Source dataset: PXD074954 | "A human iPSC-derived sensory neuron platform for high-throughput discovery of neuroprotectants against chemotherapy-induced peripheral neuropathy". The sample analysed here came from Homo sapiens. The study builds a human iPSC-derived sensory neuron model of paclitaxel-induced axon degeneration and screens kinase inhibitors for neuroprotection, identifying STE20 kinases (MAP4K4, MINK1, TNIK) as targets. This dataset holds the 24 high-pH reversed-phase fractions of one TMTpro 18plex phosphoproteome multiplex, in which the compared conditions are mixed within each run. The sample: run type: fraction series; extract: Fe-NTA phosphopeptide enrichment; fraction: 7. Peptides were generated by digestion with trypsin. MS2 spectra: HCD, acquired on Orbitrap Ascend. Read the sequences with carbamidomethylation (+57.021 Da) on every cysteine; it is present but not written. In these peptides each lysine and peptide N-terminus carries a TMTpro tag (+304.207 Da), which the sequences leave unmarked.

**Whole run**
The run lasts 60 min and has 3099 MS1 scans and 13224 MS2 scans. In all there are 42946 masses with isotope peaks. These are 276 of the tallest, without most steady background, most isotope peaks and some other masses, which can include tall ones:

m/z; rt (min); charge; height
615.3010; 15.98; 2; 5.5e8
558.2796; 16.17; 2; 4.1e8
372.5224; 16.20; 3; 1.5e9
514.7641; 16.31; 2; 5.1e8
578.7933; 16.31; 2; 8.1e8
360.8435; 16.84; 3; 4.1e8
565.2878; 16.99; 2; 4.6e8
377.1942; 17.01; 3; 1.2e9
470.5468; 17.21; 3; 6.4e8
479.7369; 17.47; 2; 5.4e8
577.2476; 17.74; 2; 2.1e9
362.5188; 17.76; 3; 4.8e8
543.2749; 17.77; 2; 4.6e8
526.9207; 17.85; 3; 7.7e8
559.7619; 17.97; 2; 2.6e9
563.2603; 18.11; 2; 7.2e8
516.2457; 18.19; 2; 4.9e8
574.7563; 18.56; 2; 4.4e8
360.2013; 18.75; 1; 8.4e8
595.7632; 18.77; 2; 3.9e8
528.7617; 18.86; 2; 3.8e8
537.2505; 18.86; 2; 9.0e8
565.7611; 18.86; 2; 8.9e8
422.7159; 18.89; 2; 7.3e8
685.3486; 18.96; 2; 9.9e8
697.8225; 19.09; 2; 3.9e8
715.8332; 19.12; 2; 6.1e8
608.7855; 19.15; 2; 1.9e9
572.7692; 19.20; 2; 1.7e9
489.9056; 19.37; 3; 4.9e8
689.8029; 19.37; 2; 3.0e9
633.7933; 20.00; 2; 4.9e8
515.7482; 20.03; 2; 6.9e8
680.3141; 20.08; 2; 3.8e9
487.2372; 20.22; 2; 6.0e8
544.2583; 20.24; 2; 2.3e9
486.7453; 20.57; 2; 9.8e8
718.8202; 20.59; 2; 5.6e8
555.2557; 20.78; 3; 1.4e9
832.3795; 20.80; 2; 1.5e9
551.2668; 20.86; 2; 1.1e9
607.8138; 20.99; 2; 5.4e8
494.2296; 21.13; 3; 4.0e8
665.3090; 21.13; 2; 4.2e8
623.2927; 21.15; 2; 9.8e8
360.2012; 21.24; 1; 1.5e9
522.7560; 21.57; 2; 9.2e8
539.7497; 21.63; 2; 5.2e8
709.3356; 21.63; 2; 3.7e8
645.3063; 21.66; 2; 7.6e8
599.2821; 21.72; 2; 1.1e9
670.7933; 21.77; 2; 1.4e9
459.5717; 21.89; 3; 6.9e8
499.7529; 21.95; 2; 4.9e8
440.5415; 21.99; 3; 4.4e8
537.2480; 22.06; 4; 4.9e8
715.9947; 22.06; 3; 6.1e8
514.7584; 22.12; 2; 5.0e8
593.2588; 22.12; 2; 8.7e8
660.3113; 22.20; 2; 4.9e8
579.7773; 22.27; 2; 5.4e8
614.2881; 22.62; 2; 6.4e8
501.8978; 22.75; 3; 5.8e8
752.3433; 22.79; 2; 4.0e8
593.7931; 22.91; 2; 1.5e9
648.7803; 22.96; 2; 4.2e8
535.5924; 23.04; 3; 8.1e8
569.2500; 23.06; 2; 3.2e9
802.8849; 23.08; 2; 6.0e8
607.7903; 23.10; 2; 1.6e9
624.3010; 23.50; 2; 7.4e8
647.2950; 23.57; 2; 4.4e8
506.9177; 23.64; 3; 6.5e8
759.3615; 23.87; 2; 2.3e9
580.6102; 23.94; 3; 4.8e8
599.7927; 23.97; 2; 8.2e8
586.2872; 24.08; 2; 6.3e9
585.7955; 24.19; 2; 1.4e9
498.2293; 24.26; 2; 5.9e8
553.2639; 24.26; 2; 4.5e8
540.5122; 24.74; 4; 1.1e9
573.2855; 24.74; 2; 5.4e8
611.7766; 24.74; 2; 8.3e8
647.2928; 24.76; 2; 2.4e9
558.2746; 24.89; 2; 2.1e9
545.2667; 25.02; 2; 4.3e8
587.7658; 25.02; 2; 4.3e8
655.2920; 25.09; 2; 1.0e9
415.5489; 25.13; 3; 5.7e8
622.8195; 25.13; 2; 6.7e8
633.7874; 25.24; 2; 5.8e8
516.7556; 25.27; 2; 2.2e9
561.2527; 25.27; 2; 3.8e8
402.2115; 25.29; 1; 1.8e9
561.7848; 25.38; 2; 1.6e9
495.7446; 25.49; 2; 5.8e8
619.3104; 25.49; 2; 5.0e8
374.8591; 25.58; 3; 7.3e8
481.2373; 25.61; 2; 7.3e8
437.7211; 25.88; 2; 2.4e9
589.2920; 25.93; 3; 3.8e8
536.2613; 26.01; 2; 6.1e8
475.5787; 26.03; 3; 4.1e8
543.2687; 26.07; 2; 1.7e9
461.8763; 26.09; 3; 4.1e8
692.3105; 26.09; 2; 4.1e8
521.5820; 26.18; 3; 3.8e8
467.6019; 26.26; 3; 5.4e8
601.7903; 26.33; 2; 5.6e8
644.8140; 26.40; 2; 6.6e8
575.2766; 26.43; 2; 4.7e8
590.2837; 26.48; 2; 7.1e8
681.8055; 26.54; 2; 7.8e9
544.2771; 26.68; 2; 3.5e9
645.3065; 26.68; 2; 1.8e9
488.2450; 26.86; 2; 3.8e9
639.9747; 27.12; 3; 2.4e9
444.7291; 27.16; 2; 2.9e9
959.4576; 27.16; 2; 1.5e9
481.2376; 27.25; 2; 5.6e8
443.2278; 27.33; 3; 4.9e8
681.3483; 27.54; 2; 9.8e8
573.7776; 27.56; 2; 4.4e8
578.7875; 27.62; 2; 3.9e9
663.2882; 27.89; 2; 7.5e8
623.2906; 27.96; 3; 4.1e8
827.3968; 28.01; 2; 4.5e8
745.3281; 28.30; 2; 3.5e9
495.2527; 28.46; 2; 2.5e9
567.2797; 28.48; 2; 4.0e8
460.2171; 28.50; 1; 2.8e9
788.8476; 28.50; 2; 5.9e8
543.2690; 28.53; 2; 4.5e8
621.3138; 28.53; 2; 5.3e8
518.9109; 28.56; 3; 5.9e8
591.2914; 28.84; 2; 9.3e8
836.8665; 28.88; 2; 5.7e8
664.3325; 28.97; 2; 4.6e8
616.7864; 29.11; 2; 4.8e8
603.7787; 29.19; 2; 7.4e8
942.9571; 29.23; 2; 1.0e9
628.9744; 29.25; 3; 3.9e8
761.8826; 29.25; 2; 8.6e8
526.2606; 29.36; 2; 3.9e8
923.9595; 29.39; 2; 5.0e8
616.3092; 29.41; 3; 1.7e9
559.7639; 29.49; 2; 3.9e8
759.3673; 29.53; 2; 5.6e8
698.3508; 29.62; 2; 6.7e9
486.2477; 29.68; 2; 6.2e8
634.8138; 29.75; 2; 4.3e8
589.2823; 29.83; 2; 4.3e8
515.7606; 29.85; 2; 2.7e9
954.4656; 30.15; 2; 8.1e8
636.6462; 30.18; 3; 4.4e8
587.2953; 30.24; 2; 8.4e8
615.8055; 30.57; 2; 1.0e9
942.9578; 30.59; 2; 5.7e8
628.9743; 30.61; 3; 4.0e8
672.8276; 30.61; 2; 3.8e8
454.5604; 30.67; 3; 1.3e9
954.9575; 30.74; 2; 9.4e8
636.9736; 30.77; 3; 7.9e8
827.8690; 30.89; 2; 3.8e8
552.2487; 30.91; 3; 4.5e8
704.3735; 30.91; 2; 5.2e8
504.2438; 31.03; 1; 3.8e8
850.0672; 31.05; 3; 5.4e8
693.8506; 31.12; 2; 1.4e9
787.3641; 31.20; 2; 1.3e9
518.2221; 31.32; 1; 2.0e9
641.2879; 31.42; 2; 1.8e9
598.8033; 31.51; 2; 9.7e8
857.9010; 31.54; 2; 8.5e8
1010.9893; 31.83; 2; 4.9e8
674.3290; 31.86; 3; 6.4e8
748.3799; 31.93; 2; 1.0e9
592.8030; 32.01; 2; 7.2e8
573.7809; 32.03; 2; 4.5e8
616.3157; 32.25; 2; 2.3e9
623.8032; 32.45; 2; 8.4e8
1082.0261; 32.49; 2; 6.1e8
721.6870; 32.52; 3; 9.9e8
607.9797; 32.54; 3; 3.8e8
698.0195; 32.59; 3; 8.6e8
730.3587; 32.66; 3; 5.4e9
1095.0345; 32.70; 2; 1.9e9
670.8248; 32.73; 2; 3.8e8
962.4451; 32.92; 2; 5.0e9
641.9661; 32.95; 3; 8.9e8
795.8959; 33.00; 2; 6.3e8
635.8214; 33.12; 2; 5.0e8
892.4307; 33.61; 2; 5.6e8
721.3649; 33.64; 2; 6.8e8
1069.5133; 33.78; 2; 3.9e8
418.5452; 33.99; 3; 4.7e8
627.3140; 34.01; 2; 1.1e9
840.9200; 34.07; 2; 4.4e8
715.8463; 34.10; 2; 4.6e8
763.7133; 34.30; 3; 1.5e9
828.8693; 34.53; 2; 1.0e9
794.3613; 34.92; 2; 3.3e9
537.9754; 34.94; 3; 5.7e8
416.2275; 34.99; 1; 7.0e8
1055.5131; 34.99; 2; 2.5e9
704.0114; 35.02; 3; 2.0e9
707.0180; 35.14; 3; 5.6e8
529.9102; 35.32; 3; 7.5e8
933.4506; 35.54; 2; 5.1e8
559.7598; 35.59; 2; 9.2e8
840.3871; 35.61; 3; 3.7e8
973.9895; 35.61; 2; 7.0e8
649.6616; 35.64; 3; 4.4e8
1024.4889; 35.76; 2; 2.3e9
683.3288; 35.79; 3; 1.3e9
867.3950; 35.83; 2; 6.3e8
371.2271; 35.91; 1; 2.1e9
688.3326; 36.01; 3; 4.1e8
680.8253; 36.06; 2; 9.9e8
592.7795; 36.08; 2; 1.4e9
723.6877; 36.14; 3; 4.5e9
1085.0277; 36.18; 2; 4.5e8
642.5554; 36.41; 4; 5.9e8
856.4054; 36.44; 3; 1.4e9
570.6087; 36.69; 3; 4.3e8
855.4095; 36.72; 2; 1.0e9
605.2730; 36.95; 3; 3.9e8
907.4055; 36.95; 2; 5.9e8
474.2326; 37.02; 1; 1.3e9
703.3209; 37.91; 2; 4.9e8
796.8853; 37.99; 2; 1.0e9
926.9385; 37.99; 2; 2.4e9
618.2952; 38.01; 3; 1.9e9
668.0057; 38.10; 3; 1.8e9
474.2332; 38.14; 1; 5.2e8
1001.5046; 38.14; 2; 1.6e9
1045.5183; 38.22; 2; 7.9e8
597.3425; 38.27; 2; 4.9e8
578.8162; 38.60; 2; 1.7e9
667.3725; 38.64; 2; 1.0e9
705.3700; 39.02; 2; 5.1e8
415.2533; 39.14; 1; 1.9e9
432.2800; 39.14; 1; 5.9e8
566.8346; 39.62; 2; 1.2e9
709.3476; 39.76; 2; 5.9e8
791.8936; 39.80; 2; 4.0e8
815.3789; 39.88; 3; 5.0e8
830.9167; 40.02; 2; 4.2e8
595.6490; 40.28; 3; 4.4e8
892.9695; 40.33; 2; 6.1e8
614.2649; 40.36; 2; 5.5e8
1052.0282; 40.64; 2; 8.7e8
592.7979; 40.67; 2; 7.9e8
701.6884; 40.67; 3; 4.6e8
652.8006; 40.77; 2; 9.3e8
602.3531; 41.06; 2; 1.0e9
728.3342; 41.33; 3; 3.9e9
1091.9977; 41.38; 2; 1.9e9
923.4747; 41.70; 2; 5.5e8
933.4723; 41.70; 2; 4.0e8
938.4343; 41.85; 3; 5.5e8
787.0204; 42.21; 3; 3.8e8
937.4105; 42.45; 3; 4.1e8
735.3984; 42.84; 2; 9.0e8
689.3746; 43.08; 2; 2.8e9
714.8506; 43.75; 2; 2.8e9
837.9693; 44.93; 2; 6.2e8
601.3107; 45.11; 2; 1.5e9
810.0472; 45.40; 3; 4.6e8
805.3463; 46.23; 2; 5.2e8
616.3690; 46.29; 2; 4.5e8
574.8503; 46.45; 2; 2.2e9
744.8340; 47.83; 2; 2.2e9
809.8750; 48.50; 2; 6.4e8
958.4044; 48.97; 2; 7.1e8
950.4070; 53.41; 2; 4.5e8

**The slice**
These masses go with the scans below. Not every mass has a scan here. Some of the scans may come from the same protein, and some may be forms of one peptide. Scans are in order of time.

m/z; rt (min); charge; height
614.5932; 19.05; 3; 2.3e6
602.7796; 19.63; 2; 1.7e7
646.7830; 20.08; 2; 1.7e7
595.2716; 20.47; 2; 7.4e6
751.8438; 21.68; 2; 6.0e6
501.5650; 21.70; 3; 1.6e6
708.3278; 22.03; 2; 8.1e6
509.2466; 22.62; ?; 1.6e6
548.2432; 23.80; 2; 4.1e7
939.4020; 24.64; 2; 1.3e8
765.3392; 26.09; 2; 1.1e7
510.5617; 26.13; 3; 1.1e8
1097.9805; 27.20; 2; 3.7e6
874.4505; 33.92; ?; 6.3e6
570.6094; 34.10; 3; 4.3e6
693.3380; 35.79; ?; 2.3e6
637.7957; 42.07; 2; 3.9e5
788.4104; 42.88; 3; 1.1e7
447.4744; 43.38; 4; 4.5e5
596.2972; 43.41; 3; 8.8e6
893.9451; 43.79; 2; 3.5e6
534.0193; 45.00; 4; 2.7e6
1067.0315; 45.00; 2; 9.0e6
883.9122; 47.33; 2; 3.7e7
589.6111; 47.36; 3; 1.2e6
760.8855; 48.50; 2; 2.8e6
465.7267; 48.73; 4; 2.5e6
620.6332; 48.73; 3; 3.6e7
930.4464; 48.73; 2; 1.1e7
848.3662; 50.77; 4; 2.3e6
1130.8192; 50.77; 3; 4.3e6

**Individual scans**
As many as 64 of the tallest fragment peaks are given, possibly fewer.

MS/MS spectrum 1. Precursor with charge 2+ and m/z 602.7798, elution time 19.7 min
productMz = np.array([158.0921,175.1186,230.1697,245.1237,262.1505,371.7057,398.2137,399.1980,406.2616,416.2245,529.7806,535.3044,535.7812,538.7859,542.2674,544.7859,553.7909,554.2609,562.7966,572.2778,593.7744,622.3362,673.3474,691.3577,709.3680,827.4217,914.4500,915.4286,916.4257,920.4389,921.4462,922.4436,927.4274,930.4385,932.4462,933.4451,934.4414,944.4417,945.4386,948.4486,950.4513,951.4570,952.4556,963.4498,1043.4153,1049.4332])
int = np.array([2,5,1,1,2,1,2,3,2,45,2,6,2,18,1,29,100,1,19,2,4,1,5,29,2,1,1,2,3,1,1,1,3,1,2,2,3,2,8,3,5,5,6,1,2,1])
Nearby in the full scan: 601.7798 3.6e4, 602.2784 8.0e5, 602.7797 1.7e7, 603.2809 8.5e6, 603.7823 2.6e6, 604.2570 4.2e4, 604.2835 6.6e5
Call: TESS[Phospho]PGSR (99%)
From: ETS translocation variant 3 (ETV3, P41162)
Fragment assignments: 158.0921 y1-NH3, 175.1186 y1, 245.1237 y2-NH3, 262.1505 y2, 398.2137 y4-H2O, 399.1980 y4-NH3, 406.2616 b1, 416.2245 y4, 535.3044 b2, 553.7909 precursor-H3PO4²⁺, 572.2778 y6-H3PO4, 593.7744 precursor-H2O²⁺, 622.3362 b3, 691.3577 b4-H3PO4

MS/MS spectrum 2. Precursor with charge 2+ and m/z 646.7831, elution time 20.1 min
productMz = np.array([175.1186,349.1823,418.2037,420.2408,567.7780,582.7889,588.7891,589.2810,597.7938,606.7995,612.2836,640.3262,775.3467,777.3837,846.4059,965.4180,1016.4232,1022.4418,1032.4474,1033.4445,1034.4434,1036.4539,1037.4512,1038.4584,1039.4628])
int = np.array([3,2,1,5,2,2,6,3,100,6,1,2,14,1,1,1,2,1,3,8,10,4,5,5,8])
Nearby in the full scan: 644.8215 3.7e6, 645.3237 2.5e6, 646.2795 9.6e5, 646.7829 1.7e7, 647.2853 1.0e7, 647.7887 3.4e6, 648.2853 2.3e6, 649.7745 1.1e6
Call: DYGHS[Phospho]SSR (95%)
From: RNA-binding motif protein, X chromosome (RBMX, P38159) (or a close relative)
Fragment assignments: 175.1186 y1, 349.1823 y3, 418.2037 y4-H3PO4, 420.2408 b1, 597.7938 precursor-H3PO4²⁺, 612.2836 y6-H3PO4, 640.3262 b3, 775.3467 y7-H3PO4, 777.3837 b4, 846.4059 b5-H3PO4

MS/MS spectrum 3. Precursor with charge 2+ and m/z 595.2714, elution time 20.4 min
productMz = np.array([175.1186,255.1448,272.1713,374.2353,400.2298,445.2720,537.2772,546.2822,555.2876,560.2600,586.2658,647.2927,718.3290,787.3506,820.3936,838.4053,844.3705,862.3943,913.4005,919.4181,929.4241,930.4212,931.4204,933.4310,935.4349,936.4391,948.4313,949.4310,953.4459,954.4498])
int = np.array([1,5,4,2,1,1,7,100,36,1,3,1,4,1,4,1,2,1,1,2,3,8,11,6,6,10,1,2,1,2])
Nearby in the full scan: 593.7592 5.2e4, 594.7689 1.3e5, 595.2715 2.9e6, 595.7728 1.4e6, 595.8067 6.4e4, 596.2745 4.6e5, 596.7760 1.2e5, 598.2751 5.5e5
Call: S[Phospho]ASCQPR (99%)
From: Rho GTPase-activating protein 42 (ARHGAP42, A6NI28)
Fragment assignments: 175.1186 y1, 255.1448 y2-NH3, 272.1713 y2, 400.2298 y3, 445.2720 b2-H3PO4, 546.2822 precursor-H3PO4²⁺, 560.2600 y4, 586.2658 precursor-H2O²⁺, 647.2927 y5, 718.3290 y6, 820.3936 b5-H3PO4

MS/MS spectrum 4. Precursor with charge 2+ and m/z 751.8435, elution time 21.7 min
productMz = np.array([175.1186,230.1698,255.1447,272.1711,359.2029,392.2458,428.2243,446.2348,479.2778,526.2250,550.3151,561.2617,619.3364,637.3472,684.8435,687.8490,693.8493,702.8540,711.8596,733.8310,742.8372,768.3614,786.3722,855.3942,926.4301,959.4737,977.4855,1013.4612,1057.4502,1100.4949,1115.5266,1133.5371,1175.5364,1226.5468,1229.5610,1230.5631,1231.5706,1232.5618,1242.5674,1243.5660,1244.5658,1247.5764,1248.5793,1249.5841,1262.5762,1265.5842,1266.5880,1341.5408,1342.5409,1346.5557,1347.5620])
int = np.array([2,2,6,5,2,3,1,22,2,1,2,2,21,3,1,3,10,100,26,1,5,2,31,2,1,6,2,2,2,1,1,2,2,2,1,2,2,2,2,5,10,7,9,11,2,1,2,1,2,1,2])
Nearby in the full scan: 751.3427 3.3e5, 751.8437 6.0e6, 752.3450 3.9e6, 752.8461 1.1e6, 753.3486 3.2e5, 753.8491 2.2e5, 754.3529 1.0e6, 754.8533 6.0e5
Call: SSAS[Phospho]PQDSSPR (99%)
From: Nuclear factor 1 B-type (NFIB, O00712)
Fragment assignments: 175.1186 y1, 255.1447 y2-NH3, 272.1711 y2, 359.2029 y3, 392.2458 b1, 428.2243 y4-H2O, 446.2348 y4, 479.2778 b2, 550.3151 b3, 561.2617 y5, 619.3364 b4-H3PO4, 702.8540 precursor-H3PO4²⁺, 742.8372 precursor-H2O²⁺, 768.3614 y7-H2O, 786.3722 y7, 855.3942 y8-H3PO4, 926.4301 y9-H3PO4, 959.4737 b7-H3PO4, 1013.4612 y10-H3PO4, 1057.4502 b7, 1133.5371 b9-H3PO4

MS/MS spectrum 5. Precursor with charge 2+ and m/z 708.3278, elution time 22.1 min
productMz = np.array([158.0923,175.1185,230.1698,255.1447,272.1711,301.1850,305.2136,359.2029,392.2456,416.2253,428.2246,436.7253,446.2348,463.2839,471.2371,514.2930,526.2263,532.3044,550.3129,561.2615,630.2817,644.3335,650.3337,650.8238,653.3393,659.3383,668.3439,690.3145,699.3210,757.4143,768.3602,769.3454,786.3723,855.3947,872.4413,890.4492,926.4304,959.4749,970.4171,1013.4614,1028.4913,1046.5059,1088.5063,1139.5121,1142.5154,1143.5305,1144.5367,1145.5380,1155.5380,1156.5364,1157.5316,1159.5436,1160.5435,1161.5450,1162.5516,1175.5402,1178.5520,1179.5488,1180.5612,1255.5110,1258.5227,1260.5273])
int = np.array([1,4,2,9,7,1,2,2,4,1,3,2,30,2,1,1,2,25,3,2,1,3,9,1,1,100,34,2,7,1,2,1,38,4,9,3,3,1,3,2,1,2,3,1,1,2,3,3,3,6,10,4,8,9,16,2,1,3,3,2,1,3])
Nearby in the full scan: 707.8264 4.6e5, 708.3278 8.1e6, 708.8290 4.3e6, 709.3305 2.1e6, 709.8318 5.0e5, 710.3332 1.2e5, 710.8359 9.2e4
Against scan 4, the neutral mass is about 87.03 Da lighter. Shared peaks include scan 4's b1, y1, y2, y3, y4, y5 and y7. Moved by the same mass: scan 4's b3 to 463.2839 (b2 here), b7 to 970.4171 (b6 here).
Call: SAS[Phospho]PQDSSPR (99%)
From: Nuclear factor 1 B-type (NFIB, O00712)
Fragment assignments: 158.0923 y1-NH3, 175.1185 y1, 255.1447 y2-NH3, 272.1711 y2, 305.2136 intact tag, 359.2029 y3, 392.2456 b1, 428.2246 y4-H2O, 446.2348 y4, 463.2839 b2, 532.3044 b3-H3PO4, 561.2615 y5, 630.2817 b3, 659.3383 precursor-H3PO4²⁺, 699.3210 precursor-H2O²⁺, 757.4143 b5-H3PO4, 768.3602 y7-H2O, 769.3454 y7-NH3, 786.3723 y7, 855.3947 b5, 872.4413 b6-H3PO4, 926.4304 y9-H3PO4, 959.4749 b7-H3PO4, 970.4171 b6, 1046.5059 b8-H3PO4

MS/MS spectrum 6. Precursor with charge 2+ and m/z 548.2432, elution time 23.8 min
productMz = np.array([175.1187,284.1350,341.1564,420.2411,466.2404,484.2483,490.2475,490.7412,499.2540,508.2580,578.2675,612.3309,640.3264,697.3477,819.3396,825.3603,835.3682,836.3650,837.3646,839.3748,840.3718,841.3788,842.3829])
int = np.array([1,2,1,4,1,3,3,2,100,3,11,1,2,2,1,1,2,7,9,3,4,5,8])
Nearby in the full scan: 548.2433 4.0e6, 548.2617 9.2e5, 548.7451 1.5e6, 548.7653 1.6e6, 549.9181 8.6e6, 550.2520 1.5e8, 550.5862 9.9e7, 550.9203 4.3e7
Call: DGYGGS[Phospho]R (98%)
From: RNA-binding motif protein, X chromosome (RBMX, P38159) (or a close relative)
Fragment assignments: 175.1187 y1, 420.2411 b1, 499.2540 precursor-H3PO4²⁺, 578.2675 y6-H3PO4, 612.3309 a3, 640.3264 b3, 697.3477 b4

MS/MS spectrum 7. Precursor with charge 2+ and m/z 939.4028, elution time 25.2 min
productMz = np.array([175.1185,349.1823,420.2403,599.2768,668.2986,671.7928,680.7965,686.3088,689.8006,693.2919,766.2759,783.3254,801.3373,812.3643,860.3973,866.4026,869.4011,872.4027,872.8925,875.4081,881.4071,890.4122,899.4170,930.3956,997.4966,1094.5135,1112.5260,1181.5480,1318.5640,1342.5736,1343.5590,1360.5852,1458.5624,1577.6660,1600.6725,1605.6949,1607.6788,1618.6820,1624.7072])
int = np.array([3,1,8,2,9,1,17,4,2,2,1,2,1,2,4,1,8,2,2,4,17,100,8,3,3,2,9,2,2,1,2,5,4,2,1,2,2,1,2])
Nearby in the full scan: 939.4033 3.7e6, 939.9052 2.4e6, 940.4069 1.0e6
Call: DGYGGSRDS[Phospho]YSSSR (85%)
From: RNA-binding motif protein, X chromosome (RBMX, P38159) (or a close relative)
Fragment assignments: 175.1185 y1, 349.1823 y3, 420.2403 b1, 599.2768 y5, 668.2986 y6-H3PO4, 680.7965 y13-H3PO4²⁺, 766.2759 y6, 783.3254 y7-H3PO4, 890.4122 precursor-H3PO4²⁺, 930.3956 precursor-H2O²⁺, 997.4966 b7, 1094.5135 b8-H2O, 1112.5260 b8, 1181.5480 b9-H3PO4, 1360.5852 y13-H3PO4, 1458.5624 y13, 1605.6949 b13-H3PO4

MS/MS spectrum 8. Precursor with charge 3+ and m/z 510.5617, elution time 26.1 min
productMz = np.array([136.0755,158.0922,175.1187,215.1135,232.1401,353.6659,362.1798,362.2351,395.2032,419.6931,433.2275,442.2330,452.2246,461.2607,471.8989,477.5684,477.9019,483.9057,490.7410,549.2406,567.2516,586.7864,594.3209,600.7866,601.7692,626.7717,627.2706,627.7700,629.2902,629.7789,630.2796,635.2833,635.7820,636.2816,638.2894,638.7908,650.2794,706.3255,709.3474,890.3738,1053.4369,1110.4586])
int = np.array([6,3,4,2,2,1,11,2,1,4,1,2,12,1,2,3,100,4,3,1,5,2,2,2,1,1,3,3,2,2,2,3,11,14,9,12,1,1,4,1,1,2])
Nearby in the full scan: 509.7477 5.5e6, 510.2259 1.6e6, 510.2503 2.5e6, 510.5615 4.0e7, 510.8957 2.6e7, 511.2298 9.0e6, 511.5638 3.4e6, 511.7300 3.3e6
Call: GYS[Phospho]DRDGYGR (99%)
From: RNA-binding motif protein, X chromosome (RBMX, P38159)
Fragment assignments: 136.0755 Y immonium, 158.0922 y1-NH3, 175.1187 y1, 215.1135 y2-NH3, 232.1401 y2, 353.6659 y6-NH3²⁺, 362.1798 y6²⁺, 362.2351 b1, 395.2032 y3, 419.6931 y7²⁺, 433.2275 b5-H3PO4²⁺, 452.2246 y4, 477.9019 precursor-H3PO4³⁺, 490.7410 b6-H3PO4²⁺, 549.2406 y5-H2O, 567.2516 y5, 594.3209 b3-H3PO4, 600.7866 b8-H3PO4²⁺, 629.2902 b9-H3PO4²⁺, 706.3255 y6-NH3, 709.3474 b4-H3PO4

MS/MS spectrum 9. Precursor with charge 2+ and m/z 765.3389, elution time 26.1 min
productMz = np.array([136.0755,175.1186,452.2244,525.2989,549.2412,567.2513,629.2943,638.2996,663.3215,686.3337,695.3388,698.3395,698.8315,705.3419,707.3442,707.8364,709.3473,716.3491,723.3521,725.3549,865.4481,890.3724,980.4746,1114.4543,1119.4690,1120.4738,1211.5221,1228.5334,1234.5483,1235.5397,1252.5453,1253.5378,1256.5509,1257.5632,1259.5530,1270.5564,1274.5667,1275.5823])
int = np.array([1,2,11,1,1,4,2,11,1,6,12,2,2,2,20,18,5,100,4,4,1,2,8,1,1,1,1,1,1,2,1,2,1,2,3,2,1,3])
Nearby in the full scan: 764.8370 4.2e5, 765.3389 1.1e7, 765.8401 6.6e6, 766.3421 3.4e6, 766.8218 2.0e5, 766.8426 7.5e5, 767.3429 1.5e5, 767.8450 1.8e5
The same neutral mass as scan 8, in a different charge state and at about the same time. The peaks in common include scan 8's y1, y4 and y5.
Call: GYS[Phospho]DRDGYGR (99%)
From: RNA-binding motif protein, X chromosome (RBMX, P38159)
Fragment assignments: 136.0755 Y immonium, 175.1186 y1, 452.2244 y4, 525.2989 b2, 549.2412 y5-H2O, 567.2513 y5, 629.2943 b9-H3PO4²⁺, 705.3419 y6-H2O, 709.3473 b4-H3PO4, 716.3491 precursor-H3PO4²⁺, 723.3521 y6, 865.4481 b5-H3PO4, 980.4746 b6-H3PO4

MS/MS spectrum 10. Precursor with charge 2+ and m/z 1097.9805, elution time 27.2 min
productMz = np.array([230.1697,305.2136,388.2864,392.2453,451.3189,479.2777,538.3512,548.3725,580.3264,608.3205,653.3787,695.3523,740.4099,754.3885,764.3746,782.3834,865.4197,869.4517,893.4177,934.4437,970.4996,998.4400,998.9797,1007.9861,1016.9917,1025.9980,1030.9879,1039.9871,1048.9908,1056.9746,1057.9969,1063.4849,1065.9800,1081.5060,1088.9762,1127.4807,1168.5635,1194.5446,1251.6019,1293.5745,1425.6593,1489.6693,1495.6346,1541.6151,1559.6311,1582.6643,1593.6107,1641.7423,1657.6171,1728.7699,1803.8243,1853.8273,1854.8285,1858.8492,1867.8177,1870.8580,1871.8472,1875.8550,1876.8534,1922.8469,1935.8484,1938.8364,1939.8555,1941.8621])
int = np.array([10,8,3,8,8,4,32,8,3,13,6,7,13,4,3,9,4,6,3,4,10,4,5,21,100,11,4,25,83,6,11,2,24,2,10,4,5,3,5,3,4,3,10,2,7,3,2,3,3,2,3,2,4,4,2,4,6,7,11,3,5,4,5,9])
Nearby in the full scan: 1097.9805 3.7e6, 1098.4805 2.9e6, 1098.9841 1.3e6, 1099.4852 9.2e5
Call: SSESSM[Oxidation]S[Phospho]ETESDSK (98%)
From: Protein FAM133B (FAM133B, Q5BKY9)
Fragment assignments: 305.2136 intact tag, 392.2453 b1, 451.3189 y1, 479.2777 b2, 538.3512 y2, 580.3264 a3, 608.3205 b3, 653.3787 y3, 695.3523 b4, 740.4099 y4, 754.3885 a5, 764.3746 b5-H2O, 782.3834 b5, 865.4197 b6-CH4SO, 869.4517 y5, 970.4996 y6, 998.4400 b7-H3PO4, 1048.9908 precursor-H3PO4²⁺, 1065.9800 precursor-CH4SO²⁺, 1088.9762 precursor-H2O²⁺, 1127.4807 b8-H3PO4, 1168.5635 y8-H3PO4, 1489.6693 y11-H3PO4, 1559.6311 b12-H3PO4, 1593.6107 b12-CH4SO, 1657.6171 b12

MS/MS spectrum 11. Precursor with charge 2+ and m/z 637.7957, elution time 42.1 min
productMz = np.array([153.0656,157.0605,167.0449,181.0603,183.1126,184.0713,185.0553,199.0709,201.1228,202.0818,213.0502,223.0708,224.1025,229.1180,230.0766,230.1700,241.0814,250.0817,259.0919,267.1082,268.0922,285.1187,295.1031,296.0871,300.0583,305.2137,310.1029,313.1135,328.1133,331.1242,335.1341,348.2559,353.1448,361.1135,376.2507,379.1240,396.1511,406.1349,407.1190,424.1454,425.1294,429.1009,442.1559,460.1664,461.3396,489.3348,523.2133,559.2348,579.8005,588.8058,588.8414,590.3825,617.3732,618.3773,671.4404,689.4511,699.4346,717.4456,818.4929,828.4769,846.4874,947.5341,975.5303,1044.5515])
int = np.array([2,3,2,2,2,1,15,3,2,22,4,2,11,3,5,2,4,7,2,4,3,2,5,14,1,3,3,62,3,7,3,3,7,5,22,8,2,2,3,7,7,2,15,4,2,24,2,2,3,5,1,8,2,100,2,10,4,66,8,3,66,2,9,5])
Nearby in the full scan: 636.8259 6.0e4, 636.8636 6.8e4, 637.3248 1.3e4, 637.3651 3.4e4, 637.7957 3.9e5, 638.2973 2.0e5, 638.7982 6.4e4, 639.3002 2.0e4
Call: ALEVEES[Phospho]N (99%)
From: Protein ENL (MLLT1, Q03111)
Fragment assignments: 201.1228 internal-EV-CO, 202.0818 y2-H3PO4, 229.1180 internal-EV, 241.0814 internal-EE-H2O, 259.0919 internal-EE, 300.0583 y2, 305.2137 intact tag, 331.1242 y3-H3PO4, 348.2559 a1, 376.2507 b1, 429.1009 y3, 460.1664 y4-H3PO4, 461.3396 a2, 489.3348 b2, 559.2348 y5-H3PO4, 588.8058 precursor-H3PO4²⁺, 590.3825 a3, 618.3773 b3, 689.4511 a4, 699.4346 b4-H2O, 717.4456 b4, 818.4929 a5, 828.4769 b5-H2O, 846.4874 b5, 947.5341 a6, 975.5303 b6, 1044.5515 b7-H3PO4

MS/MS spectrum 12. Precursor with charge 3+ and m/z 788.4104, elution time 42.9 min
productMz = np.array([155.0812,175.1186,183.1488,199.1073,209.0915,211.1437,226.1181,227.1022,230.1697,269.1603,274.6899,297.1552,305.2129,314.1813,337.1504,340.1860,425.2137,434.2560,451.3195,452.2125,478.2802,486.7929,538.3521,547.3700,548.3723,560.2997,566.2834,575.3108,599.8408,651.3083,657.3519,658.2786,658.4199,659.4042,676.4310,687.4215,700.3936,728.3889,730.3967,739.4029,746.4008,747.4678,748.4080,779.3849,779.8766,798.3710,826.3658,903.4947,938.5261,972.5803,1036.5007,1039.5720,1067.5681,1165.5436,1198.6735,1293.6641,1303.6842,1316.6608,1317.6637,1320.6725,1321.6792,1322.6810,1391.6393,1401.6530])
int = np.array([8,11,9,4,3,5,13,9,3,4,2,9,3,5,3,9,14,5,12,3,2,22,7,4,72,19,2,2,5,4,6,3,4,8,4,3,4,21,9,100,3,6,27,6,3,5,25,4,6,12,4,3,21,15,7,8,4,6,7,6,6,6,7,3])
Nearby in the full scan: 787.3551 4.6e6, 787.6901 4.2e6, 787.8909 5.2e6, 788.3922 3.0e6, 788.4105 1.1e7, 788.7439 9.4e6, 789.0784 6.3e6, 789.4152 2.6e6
Call: EGS[Phospho]PAPLEPEPGAAQPK (99%)
From: Forkhead box protein K2 (FOXK2, Q01167)
Fragment assignments: 155.0812 internal-PG, 183.1488 internal-PL-CO, 199.1073 internal-EP-CO, 209.0915 internal-EP-H2O, 211.1437 internal-PL, 226.1181 internal-QP, 227.1022 internal-EP, 274.6899 y2²⁺, 297.1552 internal-AQP, 305.2129 intact tag, 340.1860 internal-PLE, 425.2137 internal-PGAAQ, 434.2560 b1, 451.3195 y1, 452.2125 internal-PEPGA, 478.2802 y7-NH3²⁺, 486.7929 y7²⁺, 548.3723 y2, 560.2997 b3-H3PO4, 566.2834 internal-PLEPE, 599.8408 y9²⁺, 657.3519 b4-H3PO4, 658.2786 b3, 658.4199 y3-H2O, 659.4042 y3-NH3, 676.4310 y3, 728.3889 b5-H3PO4, 747.4678 y4, 798.3710 a5, 826.3658 b5, 938.5261 b7-H3PO4, 972.5803 y7, 1036.5007 b7, 1067.5681 b8-H3PO4, 1165.5436 b8, 1198.6735 y9, 1293.6641 b10-H3PO4, 1391.6393 b10

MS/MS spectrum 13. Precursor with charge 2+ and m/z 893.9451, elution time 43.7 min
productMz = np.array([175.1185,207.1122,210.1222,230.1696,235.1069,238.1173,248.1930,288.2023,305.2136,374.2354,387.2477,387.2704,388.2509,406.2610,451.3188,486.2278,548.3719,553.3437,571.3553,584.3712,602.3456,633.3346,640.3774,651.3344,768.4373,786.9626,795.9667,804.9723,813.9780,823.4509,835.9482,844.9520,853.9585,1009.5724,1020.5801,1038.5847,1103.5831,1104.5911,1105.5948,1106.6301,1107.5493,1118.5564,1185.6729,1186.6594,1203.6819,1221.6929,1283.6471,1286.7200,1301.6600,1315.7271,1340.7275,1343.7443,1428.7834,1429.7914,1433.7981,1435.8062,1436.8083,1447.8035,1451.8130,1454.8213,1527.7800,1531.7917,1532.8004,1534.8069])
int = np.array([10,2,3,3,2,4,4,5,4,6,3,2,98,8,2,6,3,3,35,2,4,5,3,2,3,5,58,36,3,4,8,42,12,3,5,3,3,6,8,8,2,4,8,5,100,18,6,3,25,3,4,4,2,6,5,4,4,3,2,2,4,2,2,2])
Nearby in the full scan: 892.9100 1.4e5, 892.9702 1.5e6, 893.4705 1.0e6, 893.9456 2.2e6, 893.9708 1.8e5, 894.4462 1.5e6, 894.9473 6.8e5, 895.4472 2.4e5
Call: T[Phospho]PPLQQS[Phospho]PSVIR (98%)
From: DENN domain-containing protein 5A (DENND5A, Q6IQ26)
Fragment assignments: 175.1185 y1, 288.2023 y2, 305.2136 intact tag, 387.2704 y3, 486.2278 b1, 553.3437 y5-H2O, 571.3553 y5, 602.3456 y11-H3PO4²⁺, 640.3774 y6-H3PO4, 651.3344 y11²⁺, 768.4373 y7-H3PO4, 844.9520 precursor-H3PO4²⁺, 1009.5724 y9-H3PO4, 1106.6301 y10-H3PO4, 1107.5493 y9, 1118.5564 b7-H3PO4, 1203.6819 y11-H3PO4, 1283.6471 y11-H2O, 1301.6600 y11

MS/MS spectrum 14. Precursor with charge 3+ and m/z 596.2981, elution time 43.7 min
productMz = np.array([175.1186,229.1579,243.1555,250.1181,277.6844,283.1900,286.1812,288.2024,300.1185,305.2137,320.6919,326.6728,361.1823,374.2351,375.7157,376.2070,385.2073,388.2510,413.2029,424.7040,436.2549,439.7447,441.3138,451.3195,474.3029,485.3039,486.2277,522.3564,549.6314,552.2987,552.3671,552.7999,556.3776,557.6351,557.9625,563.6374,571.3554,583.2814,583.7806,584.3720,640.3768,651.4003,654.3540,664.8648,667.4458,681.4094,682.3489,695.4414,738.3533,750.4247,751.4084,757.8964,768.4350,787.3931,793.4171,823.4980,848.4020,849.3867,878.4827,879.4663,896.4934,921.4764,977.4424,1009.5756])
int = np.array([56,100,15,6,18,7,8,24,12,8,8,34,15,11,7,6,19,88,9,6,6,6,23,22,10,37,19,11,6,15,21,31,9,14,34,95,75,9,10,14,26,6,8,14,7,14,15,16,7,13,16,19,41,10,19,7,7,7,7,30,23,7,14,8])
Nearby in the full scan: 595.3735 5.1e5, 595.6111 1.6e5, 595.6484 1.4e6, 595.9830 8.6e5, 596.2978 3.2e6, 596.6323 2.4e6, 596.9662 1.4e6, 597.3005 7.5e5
The same neutral mass as scan 13, in a different charge state and at about the same time. Recurring here: scan 13's b1, y1, y2 and y5.
Call: T[Phospho]PPLQQS[Phospho]PSVIR (99%)
From: DENN domain-containing protein 5A (DENND5A, Q6IQ26)
Fragment assignments: 175.1186 y1, 286.1812 y5²⁺, 288.2024 y2, 305.2137 intact tag, 320.6919 y6-H3PO4²⁺, 424.7040 y7-H2O²⁺, 436.2549 internal-PPLQ, 474.3029 y4, 485.3039 b2-H3PO4, 486.2277 b1, 563.6374 precursor-H3PO4³⁺, 571.3554 y5, 583.2814 b2, 640.3768 y6-H3PO4, 695.4414 b4-H3PO4, 738.3533 y6, 768.4350 y7-H3PO4, 793.4171 b4, 823.4980 b5-H3PO4, 848.4020 y7-H2O, 849.3867 y7-NH3, 896.4934 y8-H3PO4, 921.4764 b5, 977.4424 y8-NH3, 1009.5756 y9-H3PO4

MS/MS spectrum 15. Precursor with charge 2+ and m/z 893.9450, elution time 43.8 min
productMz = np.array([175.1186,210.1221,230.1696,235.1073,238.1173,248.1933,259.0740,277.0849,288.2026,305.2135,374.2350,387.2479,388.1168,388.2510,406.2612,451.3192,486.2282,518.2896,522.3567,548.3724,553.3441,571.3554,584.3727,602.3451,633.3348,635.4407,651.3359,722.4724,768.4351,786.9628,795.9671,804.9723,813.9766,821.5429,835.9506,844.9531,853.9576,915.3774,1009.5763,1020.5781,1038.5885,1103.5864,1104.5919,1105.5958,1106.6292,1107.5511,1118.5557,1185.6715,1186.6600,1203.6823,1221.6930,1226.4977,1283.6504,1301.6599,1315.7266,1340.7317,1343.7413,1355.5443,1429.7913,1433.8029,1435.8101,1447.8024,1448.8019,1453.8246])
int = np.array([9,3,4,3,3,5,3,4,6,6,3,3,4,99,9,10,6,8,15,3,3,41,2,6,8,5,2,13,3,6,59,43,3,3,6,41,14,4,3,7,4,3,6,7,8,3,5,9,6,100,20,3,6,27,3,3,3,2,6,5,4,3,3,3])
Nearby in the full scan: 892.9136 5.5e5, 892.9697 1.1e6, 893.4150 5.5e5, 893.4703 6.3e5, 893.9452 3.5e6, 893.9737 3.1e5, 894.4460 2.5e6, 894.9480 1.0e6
The same precursor as scan 13 and at about the same time. Recurring here: scan 13's b1, y1, y2, y5, y9, y11 and y11²⁺.
Call: T[Phospho]PPLQQS[Phospho]PSVIR (98%)
From: DENN domain-containing protein 5A (DENND5A, Q6IQ26)
Fragment assignments: 175.1186 y1, 288.2026 y2, 305.2135 intact tag, 486.2282 b1, 553.3441 y5-H2O, 571.3554 y5, 602.3451 y11-H3PO4²⁺, 651.3359 y11²⁺, 768.4351 y7-H3PO4, 844.9531 precursor-H3PO4²⁺, 1009.5763 y9-H3PO4, 1106.6292 y10-H3PO4, 1107.5511 y9, 1118.5557 b7-H3PO4, 1203.6823 y11-H3PO4, 1283.6504 y11-H2O, 1301.6599 y11

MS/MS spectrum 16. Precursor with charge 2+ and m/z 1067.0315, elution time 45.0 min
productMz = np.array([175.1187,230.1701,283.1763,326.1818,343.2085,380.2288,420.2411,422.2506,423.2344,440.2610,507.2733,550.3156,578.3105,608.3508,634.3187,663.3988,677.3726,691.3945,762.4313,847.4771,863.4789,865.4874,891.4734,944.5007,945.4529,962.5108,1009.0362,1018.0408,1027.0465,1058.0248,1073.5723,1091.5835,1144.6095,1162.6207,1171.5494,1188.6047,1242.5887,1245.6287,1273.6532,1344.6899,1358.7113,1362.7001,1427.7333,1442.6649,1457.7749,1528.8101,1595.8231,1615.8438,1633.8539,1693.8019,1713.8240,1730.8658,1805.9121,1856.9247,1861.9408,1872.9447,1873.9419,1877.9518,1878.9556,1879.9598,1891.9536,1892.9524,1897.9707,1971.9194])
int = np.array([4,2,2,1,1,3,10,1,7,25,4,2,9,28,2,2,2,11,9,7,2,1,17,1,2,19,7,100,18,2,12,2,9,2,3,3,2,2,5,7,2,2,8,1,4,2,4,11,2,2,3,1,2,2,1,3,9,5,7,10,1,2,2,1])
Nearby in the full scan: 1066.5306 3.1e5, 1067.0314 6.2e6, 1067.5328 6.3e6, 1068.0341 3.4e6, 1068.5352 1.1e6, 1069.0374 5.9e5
Call: DSALAEAPEGLS[Phospho]PAPPAR (99%)
From: Ubiquitin carboxyl-terminal hydrolase 42 (USP42, Q9H9J4)
Fragment assignments: 175.1187 y1, 326.1818 y3-NH3, 343.2085 y3, 420.2411 b1, 422.2506 y4-H2O, 423.2344 y4-NH3, 440.2610 y4, 507.2733 b2, 550.3156 a3, 578.3105 b3, 608.3508 y6, 663.3988 a4, 677.3726 y7-H3PO4, 691.3945 b4, 762.4313 b5, 847.4771 y9-H3PO4, 863.4789 a6, 891.4734 b6, 944.5007 b7-H2O, 945.4529 y9, 962.5108 b7, 1018.0408 precursor-H3PO4²⁺, 1058.0248 precursor-H2O²⁺, 1073.5723 y11-H3PO4, 1144.6095 y12-H3PO4, 1171.5494 y11, 1188.6047 b9, 1242.5887 y12, 1245.6287 b10, 1273.6532 y13-H3PO4, 1344.6899 y14-H3PO4, 1358.7113 b11, 1427.7333 b12-H3PO4, 1442.6649 y14, 1457.7749 y15-H3PO4, 1528.8101 y16-H3PO4, 1595.8231 b14-H3PO4, 1615.8438 y17-H3PO4, 1693.8019 b14, 1713.8240 y17

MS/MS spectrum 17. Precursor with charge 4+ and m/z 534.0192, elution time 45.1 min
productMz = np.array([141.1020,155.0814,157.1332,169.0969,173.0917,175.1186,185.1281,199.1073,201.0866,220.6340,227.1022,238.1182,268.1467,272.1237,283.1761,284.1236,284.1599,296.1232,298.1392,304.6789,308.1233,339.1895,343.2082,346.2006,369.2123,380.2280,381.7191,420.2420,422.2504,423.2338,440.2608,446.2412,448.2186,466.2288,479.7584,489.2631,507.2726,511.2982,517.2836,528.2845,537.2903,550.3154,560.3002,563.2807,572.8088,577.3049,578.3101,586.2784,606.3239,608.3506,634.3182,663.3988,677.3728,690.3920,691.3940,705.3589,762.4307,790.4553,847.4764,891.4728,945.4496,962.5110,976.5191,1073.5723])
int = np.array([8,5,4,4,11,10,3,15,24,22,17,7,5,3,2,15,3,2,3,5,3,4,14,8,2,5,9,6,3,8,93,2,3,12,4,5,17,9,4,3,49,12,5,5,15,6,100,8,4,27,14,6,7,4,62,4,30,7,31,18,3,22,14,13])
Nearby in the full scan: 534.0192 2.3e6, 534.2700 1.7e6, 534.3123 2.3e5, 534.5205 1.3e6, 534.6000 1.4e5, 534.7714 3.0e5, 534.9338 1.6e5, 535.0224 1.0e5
The same neutral mass as scan 16, in a different charge state and at about the same time. Recurring here: that scan's b5, b6, b7, y1, y3, y4, y6 and y9.
Call: DSALAEAPEGLS[Phospho]PAPPAR (99%)
From: Ubiquitin carboxyl-terminal hydrolase 42 (USP42, Q9H9J4)
Fragment assignments: 141.1020 internal-AP-CO, 157.1332 internal-AL-CO, 169.0969 internal-AP, 173.0917 internal-AE-CO, 175.1186 y1, 185.1281 internal-AL, 199.1073 internal-PE-CO, 201.0866 internal-AE, 220.6340 y4²⁺, 227.1022 internal-PE, 272.1237 internal-AEA, 284.1236 internal-PEG, 298.1392 internal-EAP, 304.6789 y6²⁺, 339.1895 y7-H3PO4²⁺, 343.2082 y3, 420.2420 b1, 422.2504 y4-H2O, 423.2338 y4-NH3, 440.2608 y4, 489.2631 b2-H2O, 507.2726 b2, 511.2982 y5, 537.2903 y11-H3PO4²⁺, 550.3154 a3, 560.3002 b3-H2O, 572.8088 y12-H3PO4²⁺, 578.3101 b3, 586.2784 y11²⁺, 608.3506 y6, 663.3988 a4, 677.3728 y7-H3PO4, 691.3940 b4, 762.4307 b5, 790.4553 y8-H3PO4, 847.4764 y9-H3PO4, 891.4728 b6, 945.4496 y9, 962.5110 b7, 976.5191 y10-H3PO4, 1073.5723 y11-H3PO4

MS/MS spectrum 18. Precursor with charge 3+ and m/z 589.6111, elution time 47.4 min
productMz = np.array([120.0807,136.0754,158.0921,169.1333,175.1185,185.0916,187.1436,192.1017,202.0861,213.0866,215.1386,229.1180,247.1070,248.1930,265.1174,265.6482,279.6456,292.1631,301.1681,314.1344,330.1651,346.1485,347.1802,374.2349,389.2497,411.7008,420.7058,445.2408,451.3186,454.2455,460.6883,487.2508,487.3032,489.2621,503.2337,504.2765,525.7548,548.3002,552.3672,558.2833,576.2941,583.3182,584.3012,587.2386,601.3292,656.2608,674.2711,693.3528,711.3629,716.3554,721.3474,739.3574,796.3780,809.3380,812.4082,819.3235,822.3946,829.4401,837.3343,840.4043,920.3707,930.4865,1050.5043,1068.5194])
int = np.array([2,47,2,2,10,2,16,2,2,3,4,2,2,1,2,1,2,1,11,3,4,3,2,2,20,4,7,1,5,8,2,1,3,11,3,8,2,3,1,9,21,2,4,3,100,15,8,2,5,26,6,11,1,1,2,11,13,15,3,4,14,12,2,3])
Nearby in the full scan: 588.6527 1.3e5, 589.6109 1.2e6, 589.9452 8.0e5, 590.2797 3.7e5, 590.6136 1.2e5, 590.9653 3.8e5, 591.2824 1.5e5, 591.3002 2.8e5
Call: S[Phospho]DSYTLDPDTLR (99%)
From: E3 ubiquitin-protein ligase MYCBP2 (MYCBP2, O75592)
Fragment assignments: 136.0754 Y immonium, 158.0921 y1-NH3, 175.1185 y1, 185.0916 internal-DP-CO, 187.1436 internal-TL-CO, 213.0866 internal-DP, 215.1386 internal-TL, 229.1180 internal-LD, 247.1070 internal-YT-H2O, 265.1174 internal-YT, 292.1631 y5-H2O²⁺, 301.1681 y5²⁺, 314.1344 internal-PDT, 330.1651 internal-TLD, 389.2497 y3, 487.2508 y4-NH3, 489.2621 b2-H3PO4, 504.2765 y4, 576.2941 b3-H3PO4, 583.3182 y5-H2O, 584.3012 y5-NH3, 587.2386 b2, 601.3292 y5, 656.2608 b3-H2O, 674.2711 b3, 716.3554 y6, 739.3574 b4-H3PO4, 809.3380 a4, 812.4082 y7-NH3, 819.3235 b4-H2O, 829.4401 y7, 837.3343 b4, 840.4043 b5-H3PO4, 920.3707 b5-H2O, 930.4865 y8, 1068.5194 b7-H3PO4

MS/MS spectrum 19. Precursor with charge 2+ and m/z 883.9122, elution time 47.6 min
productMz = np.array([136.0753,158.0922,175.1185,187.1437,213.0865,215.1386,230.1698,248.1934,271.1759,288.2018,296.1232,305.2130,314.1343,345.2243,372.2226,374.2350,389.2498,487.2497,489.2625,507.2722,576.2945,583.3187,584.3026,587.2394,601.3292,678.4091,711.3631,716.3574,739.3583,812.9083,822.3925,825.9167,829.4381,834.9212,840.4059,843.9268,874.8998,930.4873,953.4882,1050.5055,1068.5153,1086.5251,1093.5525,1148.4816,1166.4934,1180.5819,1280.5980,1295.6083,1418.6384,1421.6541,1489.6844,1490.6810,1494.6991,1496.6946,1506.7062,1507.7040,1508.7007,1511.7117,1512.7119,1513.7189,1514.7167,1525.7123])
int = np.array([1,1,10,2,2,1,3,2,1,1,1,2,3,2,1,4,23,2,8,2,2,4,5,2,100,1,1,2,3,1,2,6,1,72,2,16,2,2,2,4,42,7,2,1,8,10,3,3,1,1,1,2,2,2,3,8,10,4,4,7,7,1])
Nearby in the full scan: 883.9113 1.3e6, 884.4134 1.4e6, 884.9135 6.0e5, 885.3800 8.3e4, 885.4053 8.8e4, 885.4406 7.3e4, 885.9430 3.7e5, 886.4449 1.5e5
Same neutral mass as scan 18, at another charge and at about the same time. Recurring here: that scan's b2, y1, y3, y5, y6, y7 and y8.
Call: S[Phospho]DSYTLDPDTLR (99%)
From: E3 ubiquitin-protein ligase MYCBP2 (MYCBP2, O75592)
Fragment assignments: 136.0753 Y immonium, 158.0922 y1-NH3, 175.1185 y1, 187.1437 internal-TL-CO, 213.0865 internal-DP, 215.1386 internal-TL, 271.1759 y2-NH3, 288.2018 y2, 296.1232 internal-PDT-H2O, 305.2130 intact tag, 314.1343 internal-PDT, 372.2226 y3-NH3, 389.2498 y3, 487.2497 y4-NH3, 489.2625 b2-H3PO4, 576.2945 b3-H3PO4, 583.3187 y5-H2O, 584.3026 y5-NH3, 587.2394 b2, 601.3292 y5, 716.3574 y6, 739.3583 b4-H3PO4, 829.4381 y7, 834.9212 precursor-H3PO4²⁺, 840.4059 b5-H3PO4, 874.8998 precursor-H2O²⁺, 930.4873 y8, 953.4882 b6-H3PO4, 1068.5153 b7-H3PO4, 1093.5525 y9, 1148.4816 b7-H2O, 1166.4934 b7, 1180.5819 y10, 1280.5980 b9-H3PO4, 1295.6083 y11

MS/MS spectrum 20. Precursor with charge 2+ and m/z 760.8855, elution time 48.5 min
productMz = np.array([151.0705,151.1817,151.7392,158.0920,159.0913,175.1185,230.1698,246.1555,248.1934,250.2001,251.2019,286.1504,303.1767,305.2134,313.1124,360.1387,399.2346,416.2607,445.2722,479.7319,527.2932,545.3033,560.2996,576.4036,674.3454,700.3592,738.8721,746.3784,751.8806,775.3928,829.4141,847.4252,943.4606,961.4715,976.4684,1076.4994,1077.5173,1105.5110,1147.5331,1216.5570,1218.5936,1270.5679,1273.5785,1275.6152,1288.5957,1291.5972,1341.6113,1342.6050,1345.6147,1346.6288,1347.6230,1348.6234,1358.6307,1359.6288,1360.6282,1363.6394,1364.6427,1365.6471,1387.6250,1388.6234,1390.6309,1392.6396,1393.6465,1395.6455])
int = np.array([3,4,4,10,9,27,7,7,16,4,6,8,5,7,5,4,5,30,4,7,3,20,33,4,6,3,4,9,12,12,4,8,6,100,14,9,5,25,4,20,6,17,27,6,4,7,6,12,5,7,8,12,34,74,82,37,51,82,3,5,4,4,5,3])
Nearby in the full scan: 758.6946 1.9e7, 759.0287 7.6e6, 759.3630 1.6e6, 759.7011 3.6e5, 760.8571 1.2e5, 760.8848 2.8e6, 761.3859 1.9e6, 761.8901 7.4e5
Call: unidentified

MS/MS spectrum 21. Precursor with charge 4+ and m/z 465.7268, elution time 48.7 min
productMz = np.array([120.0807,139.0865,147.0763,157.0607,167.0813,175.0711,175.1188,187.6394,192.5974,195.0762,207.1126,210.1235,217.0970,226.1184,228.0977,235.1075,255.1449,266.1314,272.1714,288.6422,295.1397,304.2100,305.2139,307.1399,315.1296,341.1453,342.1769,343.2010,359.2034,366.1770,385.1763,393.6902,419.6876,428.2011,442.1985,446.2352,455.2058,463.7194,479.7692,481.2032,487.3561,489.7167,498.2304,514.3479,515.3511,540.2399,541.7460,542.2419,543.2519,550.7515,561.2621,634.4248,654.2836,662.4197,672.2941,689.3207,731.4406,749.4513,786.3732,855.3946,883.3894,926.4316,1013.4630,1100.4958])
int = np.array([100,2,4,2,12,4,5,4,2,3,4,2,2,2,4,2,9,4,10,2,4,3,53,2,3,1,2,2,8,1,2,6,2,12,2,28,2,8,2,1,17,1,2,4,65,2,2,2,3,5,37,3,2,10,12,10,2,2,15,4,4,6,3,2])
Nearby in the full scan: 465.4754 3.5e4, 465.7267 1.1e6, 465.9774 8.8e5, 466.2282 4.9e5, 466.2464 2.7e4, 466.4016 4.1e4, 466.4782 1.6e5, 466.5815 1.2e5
Compared with scan 4, this peptide measures about 357.21 Da heavier. Shared peaks include that scan's y1, y2, y3, y4, y5 and y7. Moved by the same mass: scan 4's b1 to 749.4513 (b4 here).
Call: PLFSSAS[Phospho]PQDSSPR (99%)
From: Nuclear factor 1 B-type (NFIB, O00712)
Fragment assignments: 120.0807 F immonium, 147.0763 internal-SS-CO, 157.0607 internal-SS-H2O, 175.0711 internal-SS, 175.1188 y1, 207.1126 internal-FS-CO, 217.0970 internal-FS-H2O, 226.1184 internal-PQ, 235.1075 internal-FS, 255.1449 y2-NH3, 272.1714 y2, 305.2139 intact tag, 341.1453 internal-PQD, 342.1769 y3-NH3, 359.2034 y3, 385.1763 y7-NH3²⁺, 393.6902 y7²⁺, 428.2011 y8-H3PO4²⁺, 446.2352 y4, 463.7194 y9-H3PO4²⁺, 487.3561 a2, 515.3511 b2, 543.2519 y5-H2O, 550.7515 y11-H3PO4²⁺, 561.2621 y5, 634.4248 a3, 662.4197 b3, 672.2941 y6-NH3, 689.3207 y6, 731.4406 b4-H2O, 749.4513 b4, 786.3732 y7, 855.3946 y8-H3PO4, 926.4316 y9-H3PO4, 1013.4630 y10-H3PO4, 1100.4958 y11-H3PO4

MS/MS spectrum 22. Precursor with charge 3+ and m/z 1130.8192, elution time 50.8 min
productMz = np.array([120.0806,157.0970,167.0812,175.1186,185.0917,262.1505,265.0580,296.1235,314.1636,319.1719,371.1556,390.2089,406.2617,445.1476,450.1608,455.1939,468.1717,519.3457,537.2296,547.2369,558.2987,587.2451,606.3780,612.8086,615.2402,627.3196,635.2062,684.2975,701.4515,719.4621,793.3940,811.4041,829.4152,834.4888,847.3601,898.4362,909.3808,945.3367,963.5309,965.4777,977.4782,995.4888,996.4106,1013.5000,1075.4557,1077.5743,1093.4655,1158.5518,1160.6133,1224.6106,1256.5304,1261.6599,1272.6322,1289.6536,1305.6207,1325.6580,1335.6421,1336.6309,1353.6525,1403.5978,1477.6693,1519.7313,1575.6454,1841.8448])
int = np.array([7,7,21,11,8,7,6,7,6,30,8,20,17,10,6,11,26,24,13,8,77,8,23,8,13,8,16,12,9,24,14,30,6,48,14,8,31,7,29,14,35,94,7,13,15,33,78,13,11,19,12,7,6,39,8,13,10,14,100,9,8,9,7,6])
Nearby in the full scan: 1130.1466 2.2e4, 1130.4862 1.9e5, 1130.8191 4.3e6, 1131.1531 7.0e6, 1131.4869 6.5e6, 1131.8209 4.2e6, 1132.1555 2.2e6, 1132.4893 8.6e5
Call: TISIDENM[Oxidation]EPS[Phospho]PTGDFYPSPSS[Phospho]PAAGSR (90%) or TISIDENM[Oxidation]EPSPT[Phospho]GDFYPSPSS[Phospho]PAAGSR (5%)
The peaks do not settle the modification site.
From: Nuclear factor 1 B-type (NFIB, O00712)
Fragment assignments under the best match: 120.0806 F immonium, 157.0970 internal-PS-CO, 167.0812 internal-PS-H2O, 175.1186 y1, 185.0917 internal-PS, 262.1505 y2, 265.0580 internal-PS[Phospho], 314.1636 y7-H3PO4²⁺, 319.1719 y3, 371.1556 internal-PTGD, 390.2089 y4, 406.2617 b1, 455.1939 y9²⁺, 519.3457 b2, 547.2369 y11²⁺, 558.2987 y6, 606.3780 b3, 627.3196 y7-H3PO4, 635.2062 internal-PS[Phospho]PTGD, 701.4515 b4-H2O, 719.4621 b4, 811.4041 y9-H3PO4, 834.4888 b5, 898.4362 y10-H3PO4, 909.3808 y9, 963.5309 b6, 995.4888 y11-H3PO4, 996.4106 y10, 1075.4557 y11-H2O, 1077.5743 b7, 1093.4655 y11, 1158.5518 y12-H3PO4, 1160.6133 b8-CH4SO, 1224.6106 b8, 1256.5304 y12, 1289.6536 b9-CH4SO, 1305.6207 y13-H3PO4, 1325.6580 a9, 1335.6421 b9-H2O, 1336.6309 b9-NH3, 1353.6525 b9, 1403.5978 y13, 1477.6693 y15-H3PO4, 1519.7313 b11-H3PO4, 1575.6454 y15

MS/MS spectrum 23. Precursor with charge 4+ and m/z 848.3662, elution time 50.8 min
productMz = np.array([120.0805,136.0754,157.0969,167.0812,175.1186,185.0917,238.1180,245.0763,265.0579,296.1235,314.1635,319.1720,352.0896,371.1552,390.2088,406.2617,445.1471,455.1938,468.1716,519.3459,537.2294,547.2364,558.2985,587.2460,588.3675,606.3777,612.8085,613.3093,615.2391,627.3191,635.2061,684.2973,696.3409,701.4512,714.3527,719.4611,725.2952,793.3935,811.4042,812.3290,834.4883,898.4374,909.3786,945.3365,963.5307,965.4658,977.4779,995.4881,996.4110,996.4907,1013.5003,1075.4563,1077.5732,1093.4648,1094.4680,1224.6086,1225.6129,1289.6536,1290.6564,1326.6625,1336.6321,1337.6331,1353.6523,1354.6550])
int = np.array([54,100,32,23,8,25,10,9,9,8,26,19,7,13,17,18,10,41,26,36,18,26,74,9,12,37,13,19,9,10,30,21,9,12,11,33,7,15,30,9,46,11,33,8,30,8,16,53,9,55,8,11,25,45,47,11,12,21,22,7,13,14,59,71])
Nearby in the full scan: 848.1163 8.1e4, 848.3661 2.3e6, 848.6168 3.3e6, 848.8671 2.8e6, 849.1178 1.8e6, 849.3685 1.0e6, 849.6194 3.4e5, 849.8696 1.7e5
The same neutral mass as scan 22, at another charge and at about the same time. The peaks in common include that scan's y3, y4, y6, y9, y9²⁺, y10, y11 and y11²⁺.
Call: TISIDENM[Oxidation]EPS[Phospho]PTGDFYPSPSS[Phospho]PAAGSR (80%) or TISIDENM[Oxidation]EPSPT[Phospho]GDFYPSPSS[Phospho]PAAGSR (10%) or TISIDENM[Oxidation]EPSPTGDFY[Phospho]PSPSS[Phospho]PAAGSR (5%)
The peaks do not settle the modification site.
From: Nuclear factor 1 B-type (NFIB, O00712)
Fragment assignments under the best match: 120.0805 F immonium, 136.0754 Y immonium, 157.0969 internal-PS-CO, 167.0812 internal-PS-H2O, 175.1186 y1, 185.0917 internal-PS, 245.0763 internal-DE, 265.0579 internal-PS[Phospho], 314.1635 y7-H3PO4²⁺, 319.1720 y3, 352.0896 internal-PSS[Phospho], 371.1552 internal-PTGD, 390.2088 y4, 406.2617 b1, 455.1938 y9²⁺, 519.3459 b2, 547.2364 y11²⁺, 558.2985 y6, 588.3675 b3-H2O, 606.3777 b3, 627.3191 y7-H3PO4, 635.2061 internal-PS[Phospho]PTGD, 701.4512 b4-H2O, 714.3527 y8-H3PO4, 719.4611 b4, 725.2952 y7, 811.4042 y9-H3PO4, 812.3290 y8, 834.4883 b5, 898.4374 y10-H3PO4, 909.3786 y9, 963.5307 b6, 995.4881 y11-H3PO4, 996.4110 y10, 996.4907 y11-H3PO4+i, 1075.4563 y11-H2O, 1077.5732 b7, 1093.4648 y11, 1094.4680 y11+i, 1224.6086 b8, 1225.6129 b8+i, 1289.6536 b9-CH4SO, 1290.6564 b9-CH4SO+i, 1336.6321 b9-NH3, 1337.6331 b9-NH3+i, 1353.6523 b9, 1354.6550 b9+i

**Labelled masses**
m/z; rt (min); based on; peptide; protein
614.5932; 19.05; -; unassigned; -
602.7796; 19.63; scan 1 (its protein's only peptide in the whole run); TESS[Phospho]PGSR; ETV3 (rests on one peptide)
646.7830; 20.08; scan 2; DYGHS[Phospho]SSR; RBMX (or a close relative)
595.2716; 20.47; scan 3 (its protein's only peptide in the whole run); S[Phospho]ASCQPR; ARHGAP42 (rests on one peptide)
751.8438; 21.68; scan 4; SSAS[Phospho]PQDSSPR; NFIB
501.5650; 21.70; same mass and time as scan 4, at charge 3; SSAS[Phospho]PQDSSPR; NFIB
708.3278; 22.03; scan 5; SAS[Phospho]PQDSSPR; NFIB
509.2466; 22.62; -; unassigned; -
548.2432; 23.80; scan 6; DGYGGS[Phospho]R; RBMX (or a close relative)
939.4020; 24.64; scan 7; DGYGGSRDS[Phospho]YSSSR; RBMX (or a close relative)
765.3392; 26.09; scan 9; GYS[Phospho]DRDGYGR; RBMX
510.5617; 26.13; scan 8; GYS[Phospho]DRDGYGR; RBMX
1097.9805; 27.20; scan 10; SSESSM[Oxidation]S[Phospho]ETESDSK; FAM133B
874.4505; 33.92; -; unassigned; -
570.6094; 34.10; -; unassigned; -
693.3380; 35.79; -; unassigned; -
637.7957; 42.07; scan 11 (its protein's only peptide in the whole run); ALEVEES[Phospho]N; MLLT1 (rests on one peptide)
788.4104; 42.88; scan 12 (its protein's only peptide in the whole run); EGS[Phospho]PAPLEPEPGAAQPK; FOXK2 (rests on one peptide)
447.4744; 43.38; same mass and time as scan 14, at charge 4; T[Phospho]PPLQQS[Phospho]PSVIR; DENND5A
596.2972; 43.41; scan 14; T[Phospho]PPLQQS[Phospho]PSVIR; DENND5A
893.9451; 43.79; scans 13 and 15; T[Phospho]PPLQQS[Phospho]PSVIR; DENND5A
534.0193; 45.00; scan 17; DSALAEAPEGLS[Phospho]PAPPAR; USP42
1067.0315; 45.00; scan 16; DSALAEAPEGLS[Phospho]PAPPAR; USP42
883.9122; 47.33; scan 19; S[Phospho]DSYTLDPDTLR; MYCBP2
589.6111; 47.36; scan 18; S[Phospho]DSYTLDPDTLR; MYCBP2
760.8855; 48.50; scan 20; unassigned; -
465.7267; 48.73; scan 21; PLFSSAS[Phospho]PQDSSPR; NFIB
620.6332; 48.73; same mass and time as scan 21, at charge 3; PLFSSAS[Phospho]PQDSSPR; NFIB
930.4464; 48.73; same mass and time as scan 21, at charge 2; PLFSSAS[Phospho]PQDSSPR; NFIB
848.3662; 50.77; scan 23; TISIDENM[Oxidation]EPS[Phospho]PTGDFYPSPSS[Phospho]PAAGSR (site uncertain); NFIB
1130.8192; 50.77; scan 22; TISIDENM[Oxidation]EPS[Phospho]PTGDFYPSPSS[Phospho]PAAGSR (site uncertain); NFIB

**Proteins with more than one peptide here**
- Scans 2, 6, 7, 8 and 9: 4 peptides of RNA-binding motif protein, X chromosome (RBMX, P38159). These scans cover residues 245-252, 259-268 and 318-331 of its 391 residues. 3 of the peptides could also come from a close relative.
- Scans 4, 5, 21, 22 and 23: 4 peptides of Nuclear factor 1 B-type (NFIB, O00712). These scans cover residues 274-301 and 322-335 of its 420 residues.